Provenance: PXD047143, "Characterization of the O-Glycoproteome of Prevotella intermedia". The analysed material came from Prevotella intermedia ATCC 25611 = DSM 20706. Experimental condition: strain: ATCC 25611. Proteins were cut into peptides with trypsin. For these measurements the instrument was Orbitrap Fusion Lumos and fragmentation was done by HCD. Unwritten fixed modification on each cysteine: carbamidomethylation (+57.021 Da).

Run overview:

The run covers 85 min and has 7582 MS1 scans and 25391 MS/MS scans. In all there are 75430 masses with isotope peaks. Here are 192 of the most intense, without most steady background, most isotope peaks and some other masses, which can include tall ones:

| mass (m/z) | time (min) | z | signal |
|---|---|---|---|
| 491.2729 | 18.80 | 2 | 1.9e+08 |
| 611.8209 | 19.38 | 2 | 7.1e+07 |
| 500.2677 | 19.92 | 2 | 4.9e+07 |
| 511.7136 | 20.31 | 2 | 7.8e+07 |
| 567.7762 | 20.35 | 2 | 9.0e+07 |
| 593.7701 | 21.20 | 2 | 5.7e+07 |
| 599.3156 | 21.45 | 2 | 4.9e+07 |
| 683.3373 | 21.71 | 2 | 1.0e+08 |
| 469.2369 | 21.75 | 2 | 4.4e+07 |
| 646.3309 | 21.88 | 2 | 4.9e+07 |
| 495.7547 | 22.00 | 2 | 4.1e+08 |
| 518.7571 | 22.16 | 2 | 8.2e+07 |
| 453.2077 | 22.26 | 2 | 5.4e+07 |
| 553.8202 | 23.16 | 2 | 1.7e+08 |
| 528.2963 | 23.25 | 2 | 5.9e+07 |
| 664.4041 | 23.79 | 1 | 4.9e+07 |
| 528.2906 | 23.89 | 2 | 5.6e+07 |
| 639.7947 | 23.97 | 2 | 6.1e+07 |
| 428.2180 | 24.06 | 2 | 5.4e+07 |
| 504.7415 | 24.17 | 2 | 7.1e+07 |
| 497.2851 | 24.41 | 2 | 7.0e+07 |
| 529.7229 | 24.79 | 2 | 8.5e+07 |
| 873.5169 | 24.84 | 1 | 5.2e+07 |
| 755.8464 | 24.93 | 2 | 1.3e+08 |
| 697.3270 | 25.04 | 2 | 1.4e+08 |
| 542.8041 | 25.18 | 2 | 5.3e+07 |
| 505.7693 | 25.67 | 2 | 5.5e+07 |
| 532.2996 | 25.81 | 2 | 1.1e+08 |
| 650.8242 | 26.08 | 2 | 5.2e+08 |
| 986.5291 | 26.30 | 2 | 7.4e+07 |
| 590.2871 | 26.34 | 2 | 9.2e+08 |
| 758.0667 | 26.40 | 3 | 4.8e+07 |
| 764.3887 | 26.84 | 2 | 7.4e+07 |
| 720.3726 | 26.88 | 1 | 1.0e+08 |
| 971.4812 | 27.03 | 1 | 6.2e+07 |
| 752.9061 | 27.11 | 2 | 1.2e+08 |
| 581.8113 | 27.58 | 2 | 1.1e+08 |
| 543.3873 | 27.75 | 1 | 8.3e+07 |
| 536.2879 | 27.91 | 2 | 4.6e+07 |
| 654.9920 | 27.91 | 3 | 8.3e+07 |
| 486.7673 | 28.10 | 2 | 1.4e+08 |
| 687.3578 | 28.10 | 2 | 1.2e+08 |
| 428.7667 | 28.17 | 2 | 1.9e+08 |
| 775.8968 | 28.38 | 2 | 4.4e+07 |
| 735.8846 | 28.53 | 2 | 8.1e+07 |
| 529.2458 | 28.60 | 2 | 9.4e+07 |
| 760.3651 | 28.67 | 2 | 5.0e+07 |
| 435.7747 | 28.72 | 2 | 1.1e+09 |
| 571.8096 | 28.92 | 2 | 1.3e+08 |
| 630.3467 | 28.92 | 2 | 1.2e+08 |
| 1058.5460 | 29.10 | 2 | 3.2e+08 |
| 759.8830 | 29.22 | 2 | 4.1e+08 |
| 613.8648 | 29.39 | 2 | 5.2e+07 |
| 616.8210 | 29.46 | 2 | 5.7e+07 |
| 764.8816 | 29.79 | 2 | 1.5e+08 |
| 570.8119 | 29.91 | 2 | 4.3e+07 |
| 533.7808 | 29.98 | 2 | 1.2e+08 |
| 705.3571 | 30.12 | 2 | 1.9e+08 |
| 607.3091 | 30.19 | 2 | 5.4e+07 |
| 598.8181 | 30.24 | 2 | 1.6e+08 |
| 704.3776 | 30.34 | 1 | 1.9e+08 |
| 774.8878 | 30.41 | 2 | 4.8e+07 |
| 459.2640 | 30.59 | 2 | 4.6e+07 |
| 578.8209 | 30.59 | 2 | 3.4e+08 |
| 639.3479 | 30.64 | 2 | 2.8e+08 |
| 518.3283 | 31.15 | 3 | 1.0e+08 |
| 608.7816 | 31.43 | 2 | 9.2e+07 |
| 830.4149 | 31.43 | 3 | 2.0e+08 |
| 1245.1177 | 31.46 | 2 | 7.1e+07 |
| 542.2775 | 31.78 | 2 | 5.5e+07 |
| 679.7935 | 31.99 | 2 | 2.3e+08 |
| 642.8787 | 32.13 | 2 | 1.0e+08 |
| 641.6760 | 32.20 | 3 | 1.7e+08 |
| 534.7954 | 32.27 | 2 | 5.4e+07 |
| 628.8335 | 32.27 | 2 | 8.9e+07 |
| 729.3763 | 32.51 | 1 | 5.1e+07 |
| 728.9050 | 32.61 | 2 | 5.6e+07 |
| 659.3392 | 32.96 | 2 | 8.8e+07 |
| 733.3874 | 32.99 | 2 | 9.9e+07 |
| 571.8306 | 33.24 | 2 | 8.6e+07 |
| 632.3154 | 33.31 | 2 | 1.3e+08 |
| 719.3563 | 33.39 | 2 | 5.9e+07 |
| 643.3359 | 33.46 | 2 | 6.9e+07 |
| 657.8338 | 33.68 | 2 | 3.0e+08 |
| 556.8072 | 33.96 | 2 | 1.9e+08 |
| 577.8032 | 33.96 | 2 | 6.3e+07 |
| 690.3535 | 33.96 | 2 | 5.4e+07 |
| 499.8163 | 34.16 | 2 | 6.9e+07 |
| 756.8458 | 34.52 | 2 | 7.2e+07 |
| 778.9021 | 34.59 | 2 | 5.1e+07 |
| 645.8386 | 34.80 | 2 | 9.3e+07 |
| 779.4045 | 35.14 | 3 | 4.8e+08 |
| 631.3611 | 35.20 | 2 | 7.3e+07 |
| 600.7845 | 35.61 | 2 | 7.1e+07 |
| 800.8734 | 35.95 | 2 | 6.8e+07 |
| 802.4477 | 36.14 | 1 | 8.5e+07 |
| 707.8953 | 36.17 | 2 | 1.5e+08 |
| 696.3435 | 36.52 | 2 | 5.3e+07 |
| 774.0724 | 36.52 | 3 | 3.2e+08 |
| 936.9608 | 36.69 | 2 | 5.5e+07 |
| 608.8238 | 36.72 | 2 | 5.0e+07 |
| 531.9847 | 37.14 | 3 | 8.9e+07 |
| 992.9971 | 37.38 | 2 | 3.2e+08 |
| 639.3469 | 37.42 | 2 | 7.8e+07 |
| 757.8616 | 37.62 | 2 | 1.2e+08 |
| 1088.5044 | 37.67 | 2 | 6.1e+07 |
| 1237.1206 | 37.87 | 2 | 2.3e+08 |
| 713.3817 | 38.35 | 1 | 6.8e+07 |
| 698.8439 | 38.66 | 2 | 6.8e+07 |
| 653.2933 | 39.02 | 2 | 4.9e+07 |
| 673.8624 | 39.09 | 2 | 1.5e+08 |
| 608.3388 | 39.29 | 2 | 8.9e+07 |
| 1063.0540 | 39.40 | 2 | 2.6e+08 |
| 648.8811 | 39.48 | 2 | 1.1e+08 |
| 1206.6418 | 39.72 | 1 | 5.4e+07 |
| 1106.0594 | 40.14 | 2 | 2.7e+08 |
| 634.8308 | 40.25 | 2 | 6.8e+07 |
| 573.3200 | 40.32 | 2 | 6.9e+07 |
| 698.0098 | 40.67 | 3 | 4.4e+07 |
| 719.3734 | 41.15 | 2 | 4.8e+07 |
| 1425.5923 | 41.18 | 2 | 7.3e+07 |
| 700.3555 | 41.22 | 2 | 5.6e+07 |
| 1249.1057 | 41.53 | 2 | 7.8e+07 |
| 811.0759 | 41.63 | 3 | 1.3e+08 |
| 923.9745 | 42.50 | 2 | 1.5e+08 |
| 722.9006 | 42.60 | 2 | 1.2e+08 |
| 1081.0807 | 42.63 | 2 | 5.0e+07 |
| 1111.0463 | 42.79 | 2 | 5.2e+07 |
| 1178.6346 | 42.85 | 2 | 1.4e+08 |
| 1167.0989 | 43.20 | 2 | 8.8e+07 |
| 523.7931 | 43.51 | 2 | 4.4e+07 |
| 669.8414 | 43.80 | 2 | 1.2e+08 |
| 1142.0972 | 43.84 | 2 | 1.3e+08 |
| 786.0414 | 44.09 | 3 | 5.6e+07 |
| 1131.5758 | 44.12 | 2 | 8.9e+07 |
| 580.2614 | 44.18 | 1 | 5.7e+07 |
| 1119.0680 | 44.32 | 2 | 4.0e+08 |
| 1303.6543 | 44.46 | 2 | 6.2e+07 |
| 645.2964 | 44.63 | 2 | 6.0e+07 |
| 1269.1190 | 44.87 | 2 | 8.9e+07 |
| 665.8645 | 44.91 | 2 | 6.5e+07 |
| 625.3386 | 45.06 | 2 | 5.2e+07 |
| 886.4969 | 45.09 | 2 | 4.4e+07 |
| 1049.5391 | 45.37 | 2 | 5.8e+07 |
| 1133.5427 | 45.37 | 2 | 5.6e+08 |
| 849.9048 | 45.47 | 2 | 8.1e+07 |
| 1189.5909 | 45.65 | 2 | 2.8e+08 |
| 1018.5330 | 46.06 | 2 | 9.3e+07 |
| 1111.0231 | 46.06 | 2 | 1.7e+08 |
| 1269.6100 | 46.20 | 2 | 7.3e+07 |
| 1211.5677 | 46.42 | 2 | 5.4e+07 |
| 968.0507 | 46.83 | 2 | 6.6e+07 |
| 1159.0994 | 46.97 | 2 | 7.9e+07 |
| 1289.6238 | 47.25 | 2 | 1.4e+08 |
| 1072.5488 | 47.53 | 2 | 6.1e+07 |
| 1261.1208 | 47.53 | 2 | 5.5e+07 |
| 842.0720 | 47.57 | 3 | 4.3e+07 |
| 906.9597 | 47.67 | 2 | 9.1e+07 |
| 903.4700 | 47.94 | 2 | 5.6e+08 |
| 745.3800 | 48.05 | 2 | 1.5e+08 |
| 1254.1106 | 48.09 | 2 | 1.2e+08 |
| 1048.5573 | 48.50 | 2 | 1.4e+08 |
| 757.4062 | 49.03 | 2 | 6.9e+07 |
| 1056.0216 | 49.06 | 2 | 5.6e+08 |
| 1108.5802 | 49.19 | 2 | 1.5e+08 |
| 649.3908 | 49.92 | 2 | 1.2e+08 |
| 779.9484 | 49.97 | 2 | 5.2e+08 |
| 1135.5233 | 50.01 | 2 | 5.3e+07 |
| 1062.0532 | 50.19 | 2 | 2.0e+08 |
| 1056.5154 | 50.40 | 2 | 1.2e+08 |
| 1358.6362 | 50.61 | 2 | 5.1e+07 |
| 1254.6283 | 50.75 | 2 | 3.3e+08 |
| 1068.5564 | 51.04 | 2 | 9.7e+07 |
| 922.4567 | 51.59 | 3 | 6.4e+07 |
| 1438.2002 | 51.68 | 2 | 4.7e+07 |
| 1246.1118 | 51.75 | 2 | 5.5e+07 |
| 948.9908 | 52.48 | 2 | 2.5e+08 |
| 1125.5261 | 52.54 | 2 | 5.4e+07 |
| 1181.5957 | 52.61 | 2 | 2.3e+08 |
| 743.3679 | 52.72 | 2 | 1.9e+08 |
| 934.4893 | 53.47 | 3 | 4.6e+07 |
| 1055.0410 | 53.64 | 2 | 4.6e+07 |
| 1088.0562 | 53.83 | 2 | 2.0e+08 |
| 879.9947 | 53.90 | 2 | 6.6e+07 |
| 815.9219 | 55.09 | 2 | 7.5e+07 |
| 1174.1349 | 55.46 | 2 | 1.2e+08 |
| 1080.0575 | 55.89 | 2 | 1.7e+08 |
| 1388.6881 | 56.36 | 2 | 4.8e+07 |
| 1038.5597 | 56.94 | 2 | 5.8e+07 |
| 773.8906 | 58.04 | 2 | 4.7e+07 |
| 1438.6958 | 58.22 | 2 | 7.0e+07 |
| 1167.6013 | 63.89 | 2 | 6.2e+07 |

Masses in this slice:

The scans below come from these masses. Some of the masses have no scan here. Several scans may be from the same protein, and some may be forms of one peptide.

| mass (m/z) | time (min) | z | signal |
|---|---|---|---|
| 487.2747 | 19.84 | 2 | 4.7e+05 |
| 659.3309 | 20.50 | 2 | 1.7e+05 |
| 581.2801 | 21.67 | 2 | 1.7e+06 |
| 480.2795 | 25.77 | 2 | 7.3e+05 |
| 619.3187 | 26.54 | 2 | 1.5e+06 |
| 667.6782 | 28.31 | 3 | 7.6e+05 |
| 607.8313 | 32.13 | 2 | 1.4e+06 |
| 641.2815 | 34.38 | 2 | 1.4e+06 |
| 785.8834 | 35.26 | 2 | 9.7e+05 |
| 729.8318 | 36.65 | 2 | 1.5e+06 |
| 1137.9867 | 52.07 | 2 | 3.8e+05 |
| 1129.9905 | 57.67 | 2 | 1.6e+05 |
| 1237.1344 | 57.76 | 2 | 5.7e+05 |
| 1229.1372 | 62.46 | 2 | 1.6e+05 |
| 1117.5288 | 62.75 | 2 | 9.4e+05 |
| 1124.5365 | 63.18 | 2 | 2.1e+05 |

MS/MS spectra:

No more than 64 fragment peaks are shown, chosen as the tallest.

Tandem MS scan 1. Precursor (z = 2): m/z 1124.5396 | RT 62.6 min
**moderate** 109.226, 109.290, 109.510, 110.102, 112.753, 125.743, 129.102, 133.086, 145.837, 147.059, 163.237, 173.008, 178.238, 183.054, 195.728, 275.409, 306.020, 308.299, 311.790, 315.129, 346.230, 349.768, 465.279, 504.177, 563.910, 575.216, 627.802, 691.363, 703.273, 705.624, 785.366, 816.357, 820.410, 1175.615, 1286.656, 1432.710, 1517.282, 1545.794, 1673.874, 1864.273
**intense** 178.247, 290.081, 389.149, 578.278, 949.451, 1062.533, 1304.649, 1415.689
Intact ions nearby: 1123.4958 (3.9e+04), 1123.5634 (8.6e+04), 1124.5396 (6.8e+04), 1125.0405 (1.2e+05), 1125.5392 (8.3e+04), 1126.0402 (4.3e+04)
Sequences that fit: no confident match

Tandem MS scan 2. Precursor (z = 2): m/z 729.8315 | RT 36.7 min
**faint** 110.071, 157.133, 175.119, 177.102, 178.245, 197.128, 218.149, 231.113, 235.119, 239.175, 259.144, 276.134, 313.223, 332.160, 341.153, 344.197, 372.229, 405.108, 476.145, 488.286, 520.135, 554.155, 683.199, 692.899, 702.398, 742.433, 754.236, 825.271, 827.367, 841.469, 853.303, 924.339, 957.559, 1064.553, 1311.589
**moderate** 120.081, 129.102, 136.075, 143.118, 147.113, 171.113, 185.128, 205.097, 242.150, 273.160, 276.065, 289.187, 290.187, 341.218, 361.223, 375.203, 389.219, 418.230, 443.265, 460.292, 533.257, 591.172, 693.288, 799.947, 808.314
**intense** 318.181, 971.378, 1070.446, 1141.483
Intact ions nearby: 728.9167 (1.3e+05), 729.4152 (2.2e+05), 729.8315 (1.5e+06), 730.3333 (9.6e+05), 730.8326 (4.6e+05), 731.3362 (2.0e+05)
Sequences that fit:
* FGIAVYDCDEAAK, 99%
Identified fragments: 120.081 (imm. F), 129.102 (y1-H2O+), 136.075 (imm. Y), 143.118 (internal GI-CO), 147.113 (y1+), 157.133 (internal IA-CO), 171.113 (internal GI), 177.102 (a2+), 185.128 (internal IA), 205.097 (b2+), 218.149 (y2+), 242.150 (internal GIA), 276.065 (internal DC), 289.187 (y3+), 290.187 (a3+), 318.181 (b3+), 341.218 (internal GIAV), 361.223 (a4+), 389.219 (b4+), 405.108 (internal CDE), 418.230 (y4+), 460.292 (a5+), 476.145 (internal CDEA), 488.286 (b5+), 520.135 (internal DCDE), 533.257 (y5+), 554.155 (internal YDCD), 693.288 (y6+), 808.314 (y7+), 971.378 (y8+), 1070.446 (y9+), 1141.483 (y10+), 1311.589 (y12+)

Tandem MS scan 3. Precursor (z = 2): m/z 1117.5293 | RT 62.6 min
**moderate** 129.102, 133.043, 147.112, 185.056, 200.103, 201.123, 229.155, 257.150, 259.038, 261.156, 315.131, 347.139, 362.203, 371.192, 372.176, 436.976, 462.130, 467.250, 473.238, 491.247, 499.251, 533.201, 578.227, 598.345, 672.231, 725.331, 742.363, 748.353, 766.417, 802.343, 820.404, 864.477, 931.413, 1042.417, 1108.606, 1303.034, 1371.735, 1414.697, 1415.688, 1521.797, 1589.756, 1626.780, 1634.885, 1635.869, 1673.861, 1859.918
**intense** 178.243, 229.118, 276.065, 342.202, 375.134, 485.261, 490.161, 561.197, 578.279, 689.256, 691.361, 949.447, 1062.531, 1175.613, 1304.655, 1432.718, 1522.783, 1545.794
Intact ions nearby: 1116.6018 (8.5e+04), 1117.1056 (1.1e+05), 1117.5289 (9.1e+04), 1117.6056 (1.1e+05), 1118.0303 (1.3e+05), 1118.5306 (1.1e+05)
Sequences that fit:
* CDVDAQIQEIIEEISETNK, 99%
Identified fragments: 129.102 (y1-H2O+), 133.043 (a1+), 147.112 (y1+), 200.103 (internal AQ), 201.123 (internal IS), 261.156 (y2+), 276.065 (b2+), 315.131 (internal DAQ), 347.139 (a3+), 362.203 (y3+), 371.192 (internal IQE), 372.176 (internal IEE), 375.134 (b3+), 473.238 (y4-H2O+), 485.261 (internal EIIE), 490.161 (b4+), 491.247 (y4+), 499.251 (internal QIQE), 533.201 (a5+), 561.197 (b5+), 578.279 (y5+), 672.231 (b6-NH3+), 689.256 (b6+), 691.361 (y6+), 802.343 (b7+), 820.404 (y7+), 949.447 (y8+), 1042.417 (b9-NH3+), 1062.531 (y9+), 1175.613 (y10+), 1304.655 (y11+), 1414.697 (y12-H2O+), 1415.688 (y12-NH3+), 1432.718 (y12+), 1545.794 (y13+), 1673.861 (y14+), 1859.918 (y16+)

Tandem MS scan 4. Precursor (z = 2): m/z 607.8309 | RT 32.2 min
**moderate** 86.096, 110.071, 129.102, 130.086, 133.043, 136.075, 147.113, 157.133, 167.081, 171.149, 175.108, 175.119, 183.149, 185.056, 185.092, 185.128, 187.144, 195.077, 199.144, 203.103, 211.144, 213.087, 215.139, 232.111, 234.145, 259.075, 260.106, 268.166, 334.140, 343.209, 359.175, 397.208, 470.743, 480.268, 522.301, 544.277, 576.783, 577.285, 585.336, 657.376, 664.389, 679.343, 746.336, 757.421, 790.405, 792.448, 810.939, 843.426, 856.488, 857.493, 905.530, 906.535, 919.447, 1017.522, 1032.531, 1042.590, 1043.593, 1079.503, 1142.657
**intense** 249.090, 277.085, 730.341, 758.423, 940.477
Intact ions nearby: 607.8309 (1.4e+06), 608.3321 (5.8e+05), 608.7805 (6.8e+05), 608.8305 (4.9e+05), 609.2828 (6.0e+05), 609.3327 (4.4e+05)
Sequences that fit:
* VVCVTAPLAER, 90%
Identified fragments: 86.096 (imm. L/I), 133.043 (imm. C(cam)), 171.149 (a2+), 175.119 (y1+), 199.144 (b2+), 359.175 (b3+), 585.336 (y5+), 757.421 (y7+), 856.488 (y8+)
Probably mixed in: M(ox)EPIGEFYSK [z=2] - 147.113 (y1+), 234.145 (y2+), 277.085 (b2+), 397.208 (y3+), 544.277 (y4+), 730.341 (y6+), 843.426 (y7+), 940.477 (y8+)

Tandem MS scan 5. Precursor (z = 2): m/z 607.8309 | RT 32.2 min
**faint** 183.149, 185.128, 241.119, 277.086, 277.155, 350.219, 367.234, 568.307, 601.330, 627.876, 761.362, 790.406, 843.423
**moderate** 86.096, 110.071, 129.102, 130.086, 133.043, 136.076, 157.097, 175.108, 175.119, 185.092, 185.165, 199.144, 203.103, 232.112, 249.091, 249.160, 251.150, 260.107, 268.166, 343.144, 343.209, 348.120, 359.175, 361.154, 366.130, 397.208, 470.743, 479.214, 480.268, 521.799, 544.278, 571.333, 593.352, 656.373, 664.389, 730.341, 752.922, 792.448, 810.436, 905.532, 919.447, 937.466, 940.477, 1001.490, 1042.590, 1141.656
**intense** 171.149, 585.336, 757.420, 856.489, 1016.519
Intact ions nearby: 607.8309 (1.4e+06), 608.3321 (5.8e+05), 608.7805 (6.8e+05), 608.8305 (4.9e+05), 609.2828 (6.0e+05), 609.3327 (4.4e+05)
Same precursor as scan 4 and at about the same time. The peaks in common include that scan's b2+, b3+, y1+, y5+, y7+ and y8+.
Sequences that fit:
* VVCVTAPLAER, 99%
Identified fragments: 86.096 (imm. L/I), 133.043 (imm. C(cam)), 171.149 (a2+), 175.119 (y1+), 185.128 (internal LA), 199.144 (b2+), 232.112 (internal VC-CO), 260.107 (internal VC), 343.144 (internal CVT-H2O), 359.175 (b3+), 361.154 (internal CVT), 568.307 (y5-NH3+), 585.336 (y5+), 656.373 (y6+), 757.420 (y7+), 856.489 (y8+), 1016.519 (y9+)
Probably mixed in: M(ox)EPIGEFYSK [z=2] - 277.086 (b2+), 397.208 (y3+), 544.278 (y4+), 730.341 (y6+), 843.423 (y7+), 940.477 (y8+)

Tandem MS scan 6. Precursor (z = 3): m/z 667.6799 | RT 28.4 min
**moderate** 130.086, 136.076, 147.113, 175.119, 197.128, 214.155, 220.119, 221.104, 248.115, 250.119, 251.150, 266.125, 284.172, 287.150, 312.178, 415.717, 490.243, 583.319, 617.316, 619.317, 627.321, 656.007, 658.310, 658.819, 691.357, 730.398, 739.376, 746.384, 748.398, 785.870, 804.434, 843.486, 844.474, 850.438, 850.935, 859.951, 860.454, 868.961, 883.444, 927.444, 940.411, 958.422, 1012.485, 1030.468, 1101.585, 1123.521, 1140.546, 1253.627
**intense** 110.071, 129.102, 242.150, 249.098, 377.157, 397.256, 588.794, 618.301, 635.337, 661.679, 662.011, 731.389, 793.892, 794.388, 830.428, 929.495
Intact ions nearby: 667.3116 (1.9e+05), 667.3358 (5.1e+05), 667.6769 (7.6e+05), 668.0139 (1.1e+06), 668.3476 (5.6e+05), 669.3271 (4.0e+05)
Sequences that fit:
* QHQLQLIQEHYADLHK, 99%
Identified fragments: 110.071 (imm. H), 129.102 (y1-H2O+), 130.086 (y1-NH3+), 136.076 (imm. Y), 147.113 (y1+), 214.155 (internal QL-CO), 242.150 (internal QL), 248.115 (b2-H2O+), 249.098 (b2-NH3+), 251.150 (internal LH), 266.125 (b2+), 284.172 (y2+), 377.157 (b3-NH3+), 397.256 (y3+), 490.243 (b4-NH3+), 583.319 (y5+), 617.316 (b5-H2O+), 618.301 (b5-NH3+), 627.321 (y10++), 661.679 (p-H2O+++), 662.011 (p-NH3+++), 730.398 (b6-H2O+), 731.389 (b6-NH3+), 739.376 (y12-NH3++), 746.384 (y6+), 793.892 (b13-H2O++), 794.388 (b13-NH3++), 804.434 (y13++), 843.486 (b7-H2O+), 844.474 (b7-NH3+), 850.438 (b14-H2O++), 850.935 (b14-H2O++ M+1), 859.951 (y14-NH3++), 860.454 (y14-NH3++ M+1), 883.444 (y7+), 1012.485 (y8+), 1123.521 (y9-NH3+), 1140.546 (y9+), 1253.627 (y10+)

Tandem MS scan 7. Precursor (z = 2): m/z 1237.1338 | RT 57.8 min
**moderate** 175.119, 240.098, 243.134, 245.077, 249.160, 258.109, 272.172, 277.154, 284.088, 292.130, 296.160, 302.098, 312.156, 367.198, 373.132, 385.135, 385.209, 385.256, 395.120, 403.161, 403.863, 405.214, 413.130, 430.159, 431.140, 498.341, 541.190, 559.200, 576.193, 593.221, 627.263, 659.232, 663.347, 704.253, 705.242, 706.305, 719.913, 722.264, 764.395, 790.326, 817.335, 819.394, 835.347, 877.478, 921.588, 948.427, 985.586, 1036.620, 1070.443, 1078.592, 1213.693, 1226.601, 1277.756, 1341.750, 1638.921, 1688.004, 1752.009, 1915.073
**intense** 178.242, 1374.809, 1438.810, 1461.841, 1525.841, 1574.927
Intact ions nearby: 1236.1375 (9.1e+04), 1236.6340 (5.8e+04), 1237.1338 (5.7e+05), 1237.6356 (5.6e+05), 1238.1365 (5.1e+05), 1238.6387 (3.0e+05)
Sequences that fit:
* EGDEQYLISPGALDM(ox)GGLLILPR, 99%
Identified fragments: 175.119 (y1+), 240.098 (internal EQ-H2O), 245.077 (internal DE), 249.160 (internal YL-CO), 258.109 (internal EQ), 272.172 (y2+), 277.154 (internal YL), 284.088 (b3-H2O+), 292.130 (internal QY), 302.098 (b3+), 385.256 (y3+), 405.214 (internal QYL), 413.130 (b4-H2O+), 430.159 (internal GDEQ), 431.140 (b4+), 498.341 (y4+), 541.190 (b5-H2O+), 559.200 (b5+), 704.253 (b6-H2O+), 705.242 (b6-NH3+), 719.913 (y14++), 722.264 (b6+), 817.335 (b7-H2O+), 835.347 (b7+), 921.588 (y9-CH4SO+), 948.427 (b8+), 985.586 (y9+), 1036.620 (y10-CH4SO+), 1213.693 (y11+), 1277.756 (y13-CH4SO+), 1341.750 (y13+), 1374.809 (y14-CH4SO+), 1438.810 (y14+), 1461.841 (y15-CH4SO+), 1525.841 (y15+), 1574.927 (y16-CH4SO+), 1638.921 (y16+), 1688.004 (y17-CH4SO+), 1752.009 (y17+), 1915.073 (y18+)

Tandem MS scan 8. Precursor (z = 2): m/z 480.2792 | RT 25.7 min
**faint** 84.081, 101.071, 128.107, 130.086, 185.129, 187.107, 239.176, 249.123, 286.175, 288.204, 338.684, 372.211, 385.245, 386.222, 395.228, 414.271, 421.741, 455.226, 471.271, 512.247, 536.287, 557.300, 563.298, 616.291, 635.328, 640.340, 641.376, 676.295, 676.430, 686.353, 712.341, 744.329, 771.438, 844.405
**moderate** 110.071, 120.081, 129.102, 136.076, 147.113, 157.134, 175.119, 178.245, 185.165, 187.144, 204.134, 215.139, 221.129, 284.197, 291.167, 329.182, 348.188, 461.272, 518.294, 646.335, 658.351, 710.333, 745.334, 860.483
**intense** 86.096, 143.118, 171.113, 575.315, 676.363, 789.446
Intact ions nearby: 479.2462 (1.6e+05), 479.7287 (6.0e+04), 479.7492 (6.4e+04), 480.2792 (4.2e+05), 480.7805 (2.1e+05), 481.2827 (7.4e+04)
Sequences that fit:
* VAITGGIGSGK, 99%
Identified fragments: 84.081 (imm. K-NH3), 86.096 (imm. L/I), 129.102 (y1-H2O+), 130.086 (y1-NH3+), 143.118 (a2+), 147.113 (y1+), 157.134 (internal AI-CO), 171.113 (b2+), 185.129 (internal AI), 187.107 (y2-NH3+), 187.144 (internal IT-CO), 204.134 (y2+), 215.139 (internal IT), 284.197 (b3+), 286.175 (internal AIT), 291.167 (y3+), 329.182 (internal ITGG), 338.684 (y8++), 348.188 (y4+), 385.245 (b4+), 386.222 (y9-H2O++), 395.228 (y9++), 421.741 (y10-H2O++), 461.272 (y5+), 471.271 (p-H2O++), 518.294 (y6+), 557.300 (y7-H2O+), 575.315 (y7+), 658.351 (y8-H2O+), 676.363 (y8+), 771.438 (y9-H2O+), 789.446 (y9+), 860.483 (y10+)

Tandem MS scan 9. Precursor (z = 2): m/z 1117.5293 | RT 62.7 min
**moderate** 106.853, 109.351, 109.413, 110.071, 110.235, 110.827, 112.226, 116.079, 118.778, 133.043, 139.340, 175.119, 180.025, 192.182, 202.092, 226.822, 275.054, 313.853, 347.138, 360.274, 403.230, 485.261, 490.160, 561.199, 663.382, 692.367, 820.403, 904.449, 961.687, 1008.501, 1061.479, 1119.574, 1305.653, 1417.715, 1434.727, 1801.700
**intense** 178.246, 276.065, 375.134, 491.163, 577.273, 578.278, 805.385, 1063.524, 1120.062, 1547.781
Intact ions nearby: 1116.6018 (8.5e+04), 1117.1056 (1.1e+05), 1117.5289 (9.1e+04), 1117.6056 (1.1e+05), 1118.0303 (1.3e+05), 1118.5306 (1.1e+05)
The same precursor as scan 3 and at about the same time. The peaks in common include that scan's b2+, b3+, b4+, b5+, y5+ and y7+.
Sequences that fit:
* CDVDAQIQEIIEEISETNK, 90%
Identified fragments: 133.043 (a1+), 276.065 (b2+), 347.138 (a3+), 375.134 (b3+), 485.261 (internal EIIE), 490.160 (b4+), 561.199 (b5+), 578.278 (y5+), 820.403 (y7+)

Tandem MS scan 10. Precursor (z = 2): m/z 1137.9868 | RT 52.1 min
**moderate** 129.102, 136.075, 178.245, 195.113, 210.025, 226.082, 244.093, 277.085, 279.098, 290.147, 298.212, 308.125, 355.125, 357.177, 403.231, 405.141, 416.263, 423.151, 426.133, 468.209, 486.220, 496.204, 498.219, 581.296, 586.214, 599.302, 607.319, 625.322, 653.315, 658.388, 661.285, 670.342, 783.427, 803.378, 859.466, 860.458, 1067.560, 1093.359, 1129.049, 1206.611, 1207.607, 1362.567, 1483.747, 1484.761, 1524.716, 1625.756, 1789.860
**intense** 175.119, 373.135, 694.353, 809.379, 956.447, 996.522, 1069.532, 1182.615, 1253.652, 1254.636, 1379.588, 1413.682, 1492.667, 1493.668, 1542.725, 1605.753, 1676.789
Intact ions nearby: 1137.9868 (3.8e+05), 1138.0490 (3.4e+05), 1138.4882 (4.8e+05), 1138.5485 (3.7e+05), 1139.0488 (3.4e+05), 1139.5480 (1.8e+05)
Sequences that fit:
* SGYDYM(ox)ECAILFDSGFIDR, 99%
Identified fragments: 136.075 (imm. Y), 175.119 (y1+), 277.085 (internal M(ox)E), 279.098 (internal YD), 290.147 (y2+), 298.212 (internal AIL), 308.125 (b3+), 403.231 (y3+), 405.141 (b4-H2O+), 423.151 (b4+), 426.133 (internal DYM(ox)), 586.214 (b5+), 607.319 (y5+), 694.353 (y6+), 809.379 (y7+), 956.447 (y8+), 1069.532 (y9+), 1093.359 (b9+), 1182.615 (y10+), 1253.652 (y11+), 1413.682 (y12+), 1524.716 (y13-H2O+), 1542.725 (y13+), 1625.756 (y14-CH4SO+)

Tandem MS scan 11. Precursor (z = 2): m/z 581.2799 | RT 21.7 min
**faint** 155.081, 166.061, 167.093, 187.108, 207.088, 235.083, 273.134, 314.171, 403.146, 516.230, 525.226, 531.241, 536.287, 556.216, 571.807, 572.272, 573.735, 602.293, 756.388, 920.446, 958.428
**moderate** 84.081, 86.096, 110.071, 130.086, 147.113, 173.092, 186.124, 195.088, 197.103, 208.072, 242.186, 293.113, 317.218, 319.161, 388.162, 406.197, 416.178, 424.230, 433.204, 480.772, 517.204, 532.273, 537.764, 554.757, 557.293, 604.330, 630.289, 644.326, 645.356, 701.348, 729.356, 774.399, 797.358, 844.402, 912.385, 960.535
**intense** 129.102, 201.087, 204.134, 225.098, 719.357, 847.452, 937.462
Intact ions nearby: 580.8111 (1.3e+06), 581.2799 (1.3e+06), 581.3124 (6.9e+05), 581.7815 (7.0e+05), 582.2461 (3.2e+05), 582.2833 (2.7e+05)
Sequences that fit:
* SHYEIVNDGK, 99%
Identified fragments: 84.081 (imm. K-NH3), 86.096 (imm. L/I), 110.071 (imm. H), 129.102 (y1-H2O+), 130.086 (y1-NH3+), 147.113 (y1+), 186.124 (y2-H2O+), 187.108 (y2-NH3+), 197.103 (a2+), 204.134 (y2+), 207.088 (b2-H2O+), 225.098 (b2+), 293.113 (internal YE), 319.161 (y3+), 388.162 (b3+), 406.197 (internal YEI), 416.178 (y4-NH3+), 433.204 (y4+), 517.204 (b4+), 532.273 (y5+), 537.764 (y9++), 572.272 (p-H2O++), 602.293 (a5+), 630.289 (b5+), 645.356 (y6+), 729.356 (b6+), 756.388 (y7-H2O+), 774.399 (y7+), 937.462 (y8+), 958.428 (b8+)

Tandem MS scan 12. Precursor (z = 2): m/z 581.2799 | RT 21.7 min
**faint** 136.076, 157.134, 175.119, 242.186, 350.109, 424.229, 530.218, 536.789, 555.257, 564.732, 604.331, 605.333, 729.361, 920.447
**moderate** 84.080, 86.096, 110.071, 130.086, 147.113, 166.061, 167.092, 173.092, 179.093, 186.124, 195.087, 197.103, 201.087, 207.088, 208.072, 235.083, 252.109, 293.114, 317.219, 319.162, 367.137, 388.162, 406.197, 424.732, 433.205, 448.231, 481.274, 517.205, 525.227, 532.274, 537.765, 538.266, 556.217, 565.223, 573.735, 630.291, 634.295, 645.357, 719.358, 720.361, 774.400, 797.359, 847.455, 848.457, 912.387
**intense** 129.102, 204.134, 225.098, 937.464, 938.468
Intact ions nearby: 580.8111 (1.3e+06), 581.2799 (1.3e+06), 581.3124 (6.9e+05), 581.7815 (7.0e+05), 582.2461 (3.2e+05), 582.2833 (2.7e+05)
The same precursor as scan 11 and at about the same time. Recurring here: scan 11's y2+, y3+, y4+, y5+, y6+, y7+, y8+ and y9++.
Sequences that fit:
* SHYEIVNDGK, 99%
Identified fragments: 84.080 (imm. K-NH3), 86.096 (imm. L/I), 110.071 (imm. H), 129.102 (y1-H2O+), 130.086 (y1-NH3+), 136.076 (imm. Y), 147.113 (y1+), 186.124 (y2-H2O+), 197.103 (a2+), 204.134 (y2+), 207.088 (b2-H2O+), 225.098 (b2+), 293.114 (internal YE), 319.162 (y3+), 388.162 (b3+), 406.197 (internal YEI), 433.205 (y4+), 517.205 (b4+), 532.274 (y5+), 537.765 (y9++), 630.291 (b5+), 645.357 (y6+), 729.361 (b6+), 774.400 (y7+), 937.464 (y8+), 938.468 (y8+ M+1)

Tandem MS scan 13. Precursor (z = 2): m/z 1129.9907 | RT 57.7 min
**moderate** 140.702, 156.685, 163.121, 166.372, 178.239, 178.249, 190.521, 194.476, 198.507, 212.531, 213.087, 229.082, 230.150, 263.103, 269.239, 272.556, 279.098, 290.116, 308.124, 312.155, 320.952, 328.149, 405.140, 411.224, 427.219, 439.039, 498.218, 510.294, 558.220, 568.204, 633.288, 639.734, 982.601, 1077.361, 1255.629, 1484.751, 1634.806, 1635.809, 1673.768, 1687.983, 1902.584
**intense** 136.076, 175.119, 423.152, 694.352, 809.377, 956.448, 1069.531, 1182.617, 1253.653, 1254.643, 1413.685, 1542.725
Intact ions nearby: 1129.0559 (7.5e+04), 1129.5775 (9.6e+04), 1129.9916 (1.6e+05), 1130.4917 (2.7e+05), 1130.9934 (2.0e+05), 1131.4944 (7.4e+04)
Compared with scan 10, this peptide measures about 15.99 Da lighter. The peaks in common include scan 10's y6+, y7+, y8+, y9+, y10+, y11+, y12+ and y13+. Shifted by that mass: scan 10's b9+ to 1077.361.
Sequences that fit:
* SGYDYMECAILFDSGFIDR, 99%
Identified fragments: 136.076 (imm. Y), 175.119 (y1+), 263.103 (internal FD), 279.098 (internal YD), 290.116 (b3-H2O+), 308.124 (b3+), 405.140 (b4-H2O+), 423.152 (b4+), 568.204 (b5-H2O+), 694.352 (y6+), 809.377 (y7+), 956.448 (y8+), 1069.531 (y9+), 1077.361 (b9+), 1182.617 (y10+), 1253.653 (y11+), 1413.685 (y12+), 1542.725 (y13+), 1673.768 (y14+)

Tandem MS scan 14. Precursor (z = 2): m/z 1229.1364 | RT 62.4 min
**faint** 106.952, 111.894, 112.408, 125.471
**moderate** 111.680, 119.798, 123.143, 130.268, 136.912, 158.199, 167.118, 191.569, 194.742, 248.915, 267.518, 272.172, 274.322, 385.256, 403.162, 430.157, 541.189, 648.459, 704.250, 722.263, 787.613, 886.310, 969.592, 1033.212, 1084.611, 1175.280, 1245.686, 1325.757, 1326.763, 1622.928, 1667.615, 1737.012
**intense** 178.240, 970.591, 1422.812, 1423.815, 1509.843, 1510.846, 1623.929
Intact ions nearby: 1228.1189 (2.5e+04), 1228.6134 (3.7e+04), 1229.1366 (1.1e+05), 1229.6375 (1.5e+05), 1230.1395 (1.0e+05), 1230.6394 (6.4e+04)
Relative to scan 7, this peptide measures about 15.99 Da lighter. Recurring here: that scan's b6+, y2+ and y3+. Shifted by that mass: scan 7's y9+ to 969.592, y13+ to 1325.757, y14+ to 1422.812, y15+ to 1509.843, y16+ to 1622.928.
Sequences that fit:
* EGDEQYLISPGALDMGGLLILPR, 90%
Identified fragments: 272.172 (y2+), 385.256 (y3+), 430.157 (internal GDEQ), 541.189 (b5-H2O+), 704.250 (b6-H2O+), 722.263 (b6+), 969.592 (y9+), 1084.611 (y10+), 1325.757 (y13+), 1422.812 (y14+), 1509.843 (y15+), 1622.928 (y16+)

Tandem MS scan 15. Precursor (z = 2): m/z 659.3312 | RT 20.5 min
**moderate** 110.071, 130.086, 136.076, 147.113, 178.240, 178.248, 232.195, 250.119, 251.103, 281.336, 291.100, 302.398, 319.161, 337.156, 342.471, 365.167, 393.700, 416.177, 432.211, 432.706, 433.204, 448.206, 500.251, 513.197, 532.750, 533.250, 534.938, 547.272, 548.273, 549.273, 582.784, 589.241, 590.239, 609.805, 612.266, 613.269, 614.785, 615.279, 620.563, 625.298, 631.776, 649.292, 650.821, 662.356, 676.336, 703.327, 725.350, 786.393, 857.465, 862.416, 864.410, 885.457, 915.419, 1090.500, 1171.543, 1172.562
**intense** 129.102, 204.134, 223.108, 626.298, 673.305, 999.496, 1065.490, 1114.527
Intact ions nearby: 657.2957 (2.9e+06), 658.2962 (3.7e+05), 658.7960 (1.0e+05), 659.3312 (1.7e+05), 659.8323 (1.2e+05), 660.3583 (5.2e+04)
Relative to scan 11, the neutral mass is about 156.10 Da heavier. The peaks in common include that scan's y1+, y2+, y3+ and y4+. Shifted by that mass: that scan's b4+ to 673.305 (b5+ here), b5+ to 786.393 (b6+ here), b6+ to 885.457 (b7+ here), b8+ to 1114.527 (b9+ here).
Sequences that fit:
* RSHYEIVNDGK, 99%
Identified fragments: 110.071 (imm. H), 129.102 (y1-H2O+), 130.086 (y1-NH3+), 136.076 (imm. Y), 147.113 (y1+), 204.134 (y2+), 319.161 (y3+), 337.156 (b5++), 393.700 (b6++), 416.177 (y4-NH3+), 433.204 (y4+), 500.251 (b8++), 650.821 (p-NH3++), 673.305 (b5+), 786.393 (b6+), 857.465 (a7+), 885.457 (b7+), 999.496 (b8+), 1114.527 (b9+), 1171.543 (b10+)

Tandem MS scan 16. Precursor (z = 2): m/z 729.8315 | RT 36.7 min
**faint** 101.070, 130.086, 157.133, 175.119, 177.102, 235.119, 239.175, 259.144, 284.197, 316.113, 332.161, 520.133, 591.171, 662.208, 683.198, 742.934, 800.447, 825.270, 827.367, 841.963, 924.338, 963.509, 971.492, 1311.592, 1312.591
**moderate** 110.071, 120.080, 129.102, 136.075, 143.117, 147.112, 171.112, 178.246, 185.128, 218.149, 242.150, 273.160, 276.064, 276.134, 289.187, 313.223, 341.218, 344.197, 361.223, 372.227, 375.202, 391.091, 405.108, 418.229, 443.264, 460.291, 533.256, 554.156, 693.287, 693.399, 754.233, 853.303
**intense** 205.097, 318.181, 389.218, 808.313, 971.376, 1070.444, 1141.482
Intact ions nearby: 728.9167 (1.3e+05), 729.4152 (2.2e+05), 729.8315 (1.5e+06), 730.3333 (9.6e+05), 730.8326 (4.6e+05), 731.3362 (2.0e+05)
The same precursor as scan 2 and at about the same time. The peaks in common include that scan's y4+, y5+, y6+, y7+, y8+, y9+, y10+ and y12+.
Sequences that fit:
* FGIAVYDCDEAAK, 99%
Identified fragments: 120.080 (imm. F), 129.102 (y1-H2O+), 130.086 (y1-NH3+), 136.075 (imm. Y), 143.117 (internal GI-CO), 147.112 (y1+), 157.133 (internal IA-CO), 171.112 (internal GI), 177.102 (a2+), 185.128 (internal IA), 205.097 (b2+), 218.149 (y2+), 242.150 (internal GIA), 276.064 (internal DC), 284.197 (internal IAV), 289.187 (y3+), 316.113 (internal DEA), 318.181 (b3+), 341.218 (internal GIAV), 361.223 (a4+), 389.218 (b4+), 391.091 (internal DCD), 405.108 (internal CDE), 418.229 (y4+), 520.133 (internal DCDE), 533.256 (y5+), 554.156 (internal YDCD), 693.287 (y6+), 808.313 (y7+), 971.376 (y8+), 1070.444 (y9+), 1141.482 (y10+), 1311.592 (y12+), 1312.591 (y12+ M+1)

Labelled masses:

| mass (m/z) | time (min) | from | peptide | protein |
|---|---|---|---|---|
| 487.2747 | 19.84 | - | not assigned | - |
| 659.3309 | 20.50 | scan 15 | RSHYEIVNDGK | coaE |
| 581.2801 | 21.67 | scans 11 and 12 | SHYEIVNDGK | coaE |
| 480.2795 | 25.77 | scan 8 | VAITGGIGSGK | coaE |
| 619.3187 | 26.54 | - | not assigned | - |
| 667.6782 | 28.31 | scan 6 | QHQLQLIQEHYADLHK | DUF4922 domain-containing protein (A0A2D3LLG7) |
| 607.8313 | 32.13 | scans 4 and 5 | VVCVTAPLAER | coaE |
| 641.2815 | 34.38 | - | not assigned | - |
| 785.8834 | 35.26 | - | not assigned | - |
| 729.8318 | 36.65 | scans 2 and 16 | FGIAVYDCDEAAK | coaE |
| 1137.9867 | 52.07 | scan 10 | SGYDYM(ox)ECAILFDSGFIDR | coaE |
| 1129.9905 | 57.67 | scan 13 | SGYDYMECAILFDSGFIDR | coaE |
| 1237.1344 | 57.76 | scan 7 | EGDEQYLISPGALDM(ox)GGLLILPR | DUF4922 domain-containing protein (A0A2D3LLG7) |
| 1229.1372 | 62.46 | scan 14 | EGDEQYLISPGALDMGGLLILPR | DUF4922 domain-containing protein (A0A2D3LLG7) |
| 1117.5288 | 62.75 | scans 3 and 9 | CDVDAQIQEIIEEISETNK | coaE |
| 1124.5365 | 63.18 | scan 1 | not assigned | - |

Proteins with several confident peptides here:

- Scans 2, 3, 4, 5, 8, 9, 10, 11, 12, 13, 15 and 16: 7 peptides of Dephospho-CoA kinase (coaE, A0AAD1F7J3). These scans cover residues 3-13, 23-35, 96-114, 120-130 and 161-190 of its 190 residues.
- Scans 6, 7 and 14: 2 peptides of DUF4922 domain-containing protein (CTM46_08045, A0A2D3LLG7). These scans cover residues 76-91 and 223-245 of its 283 residues.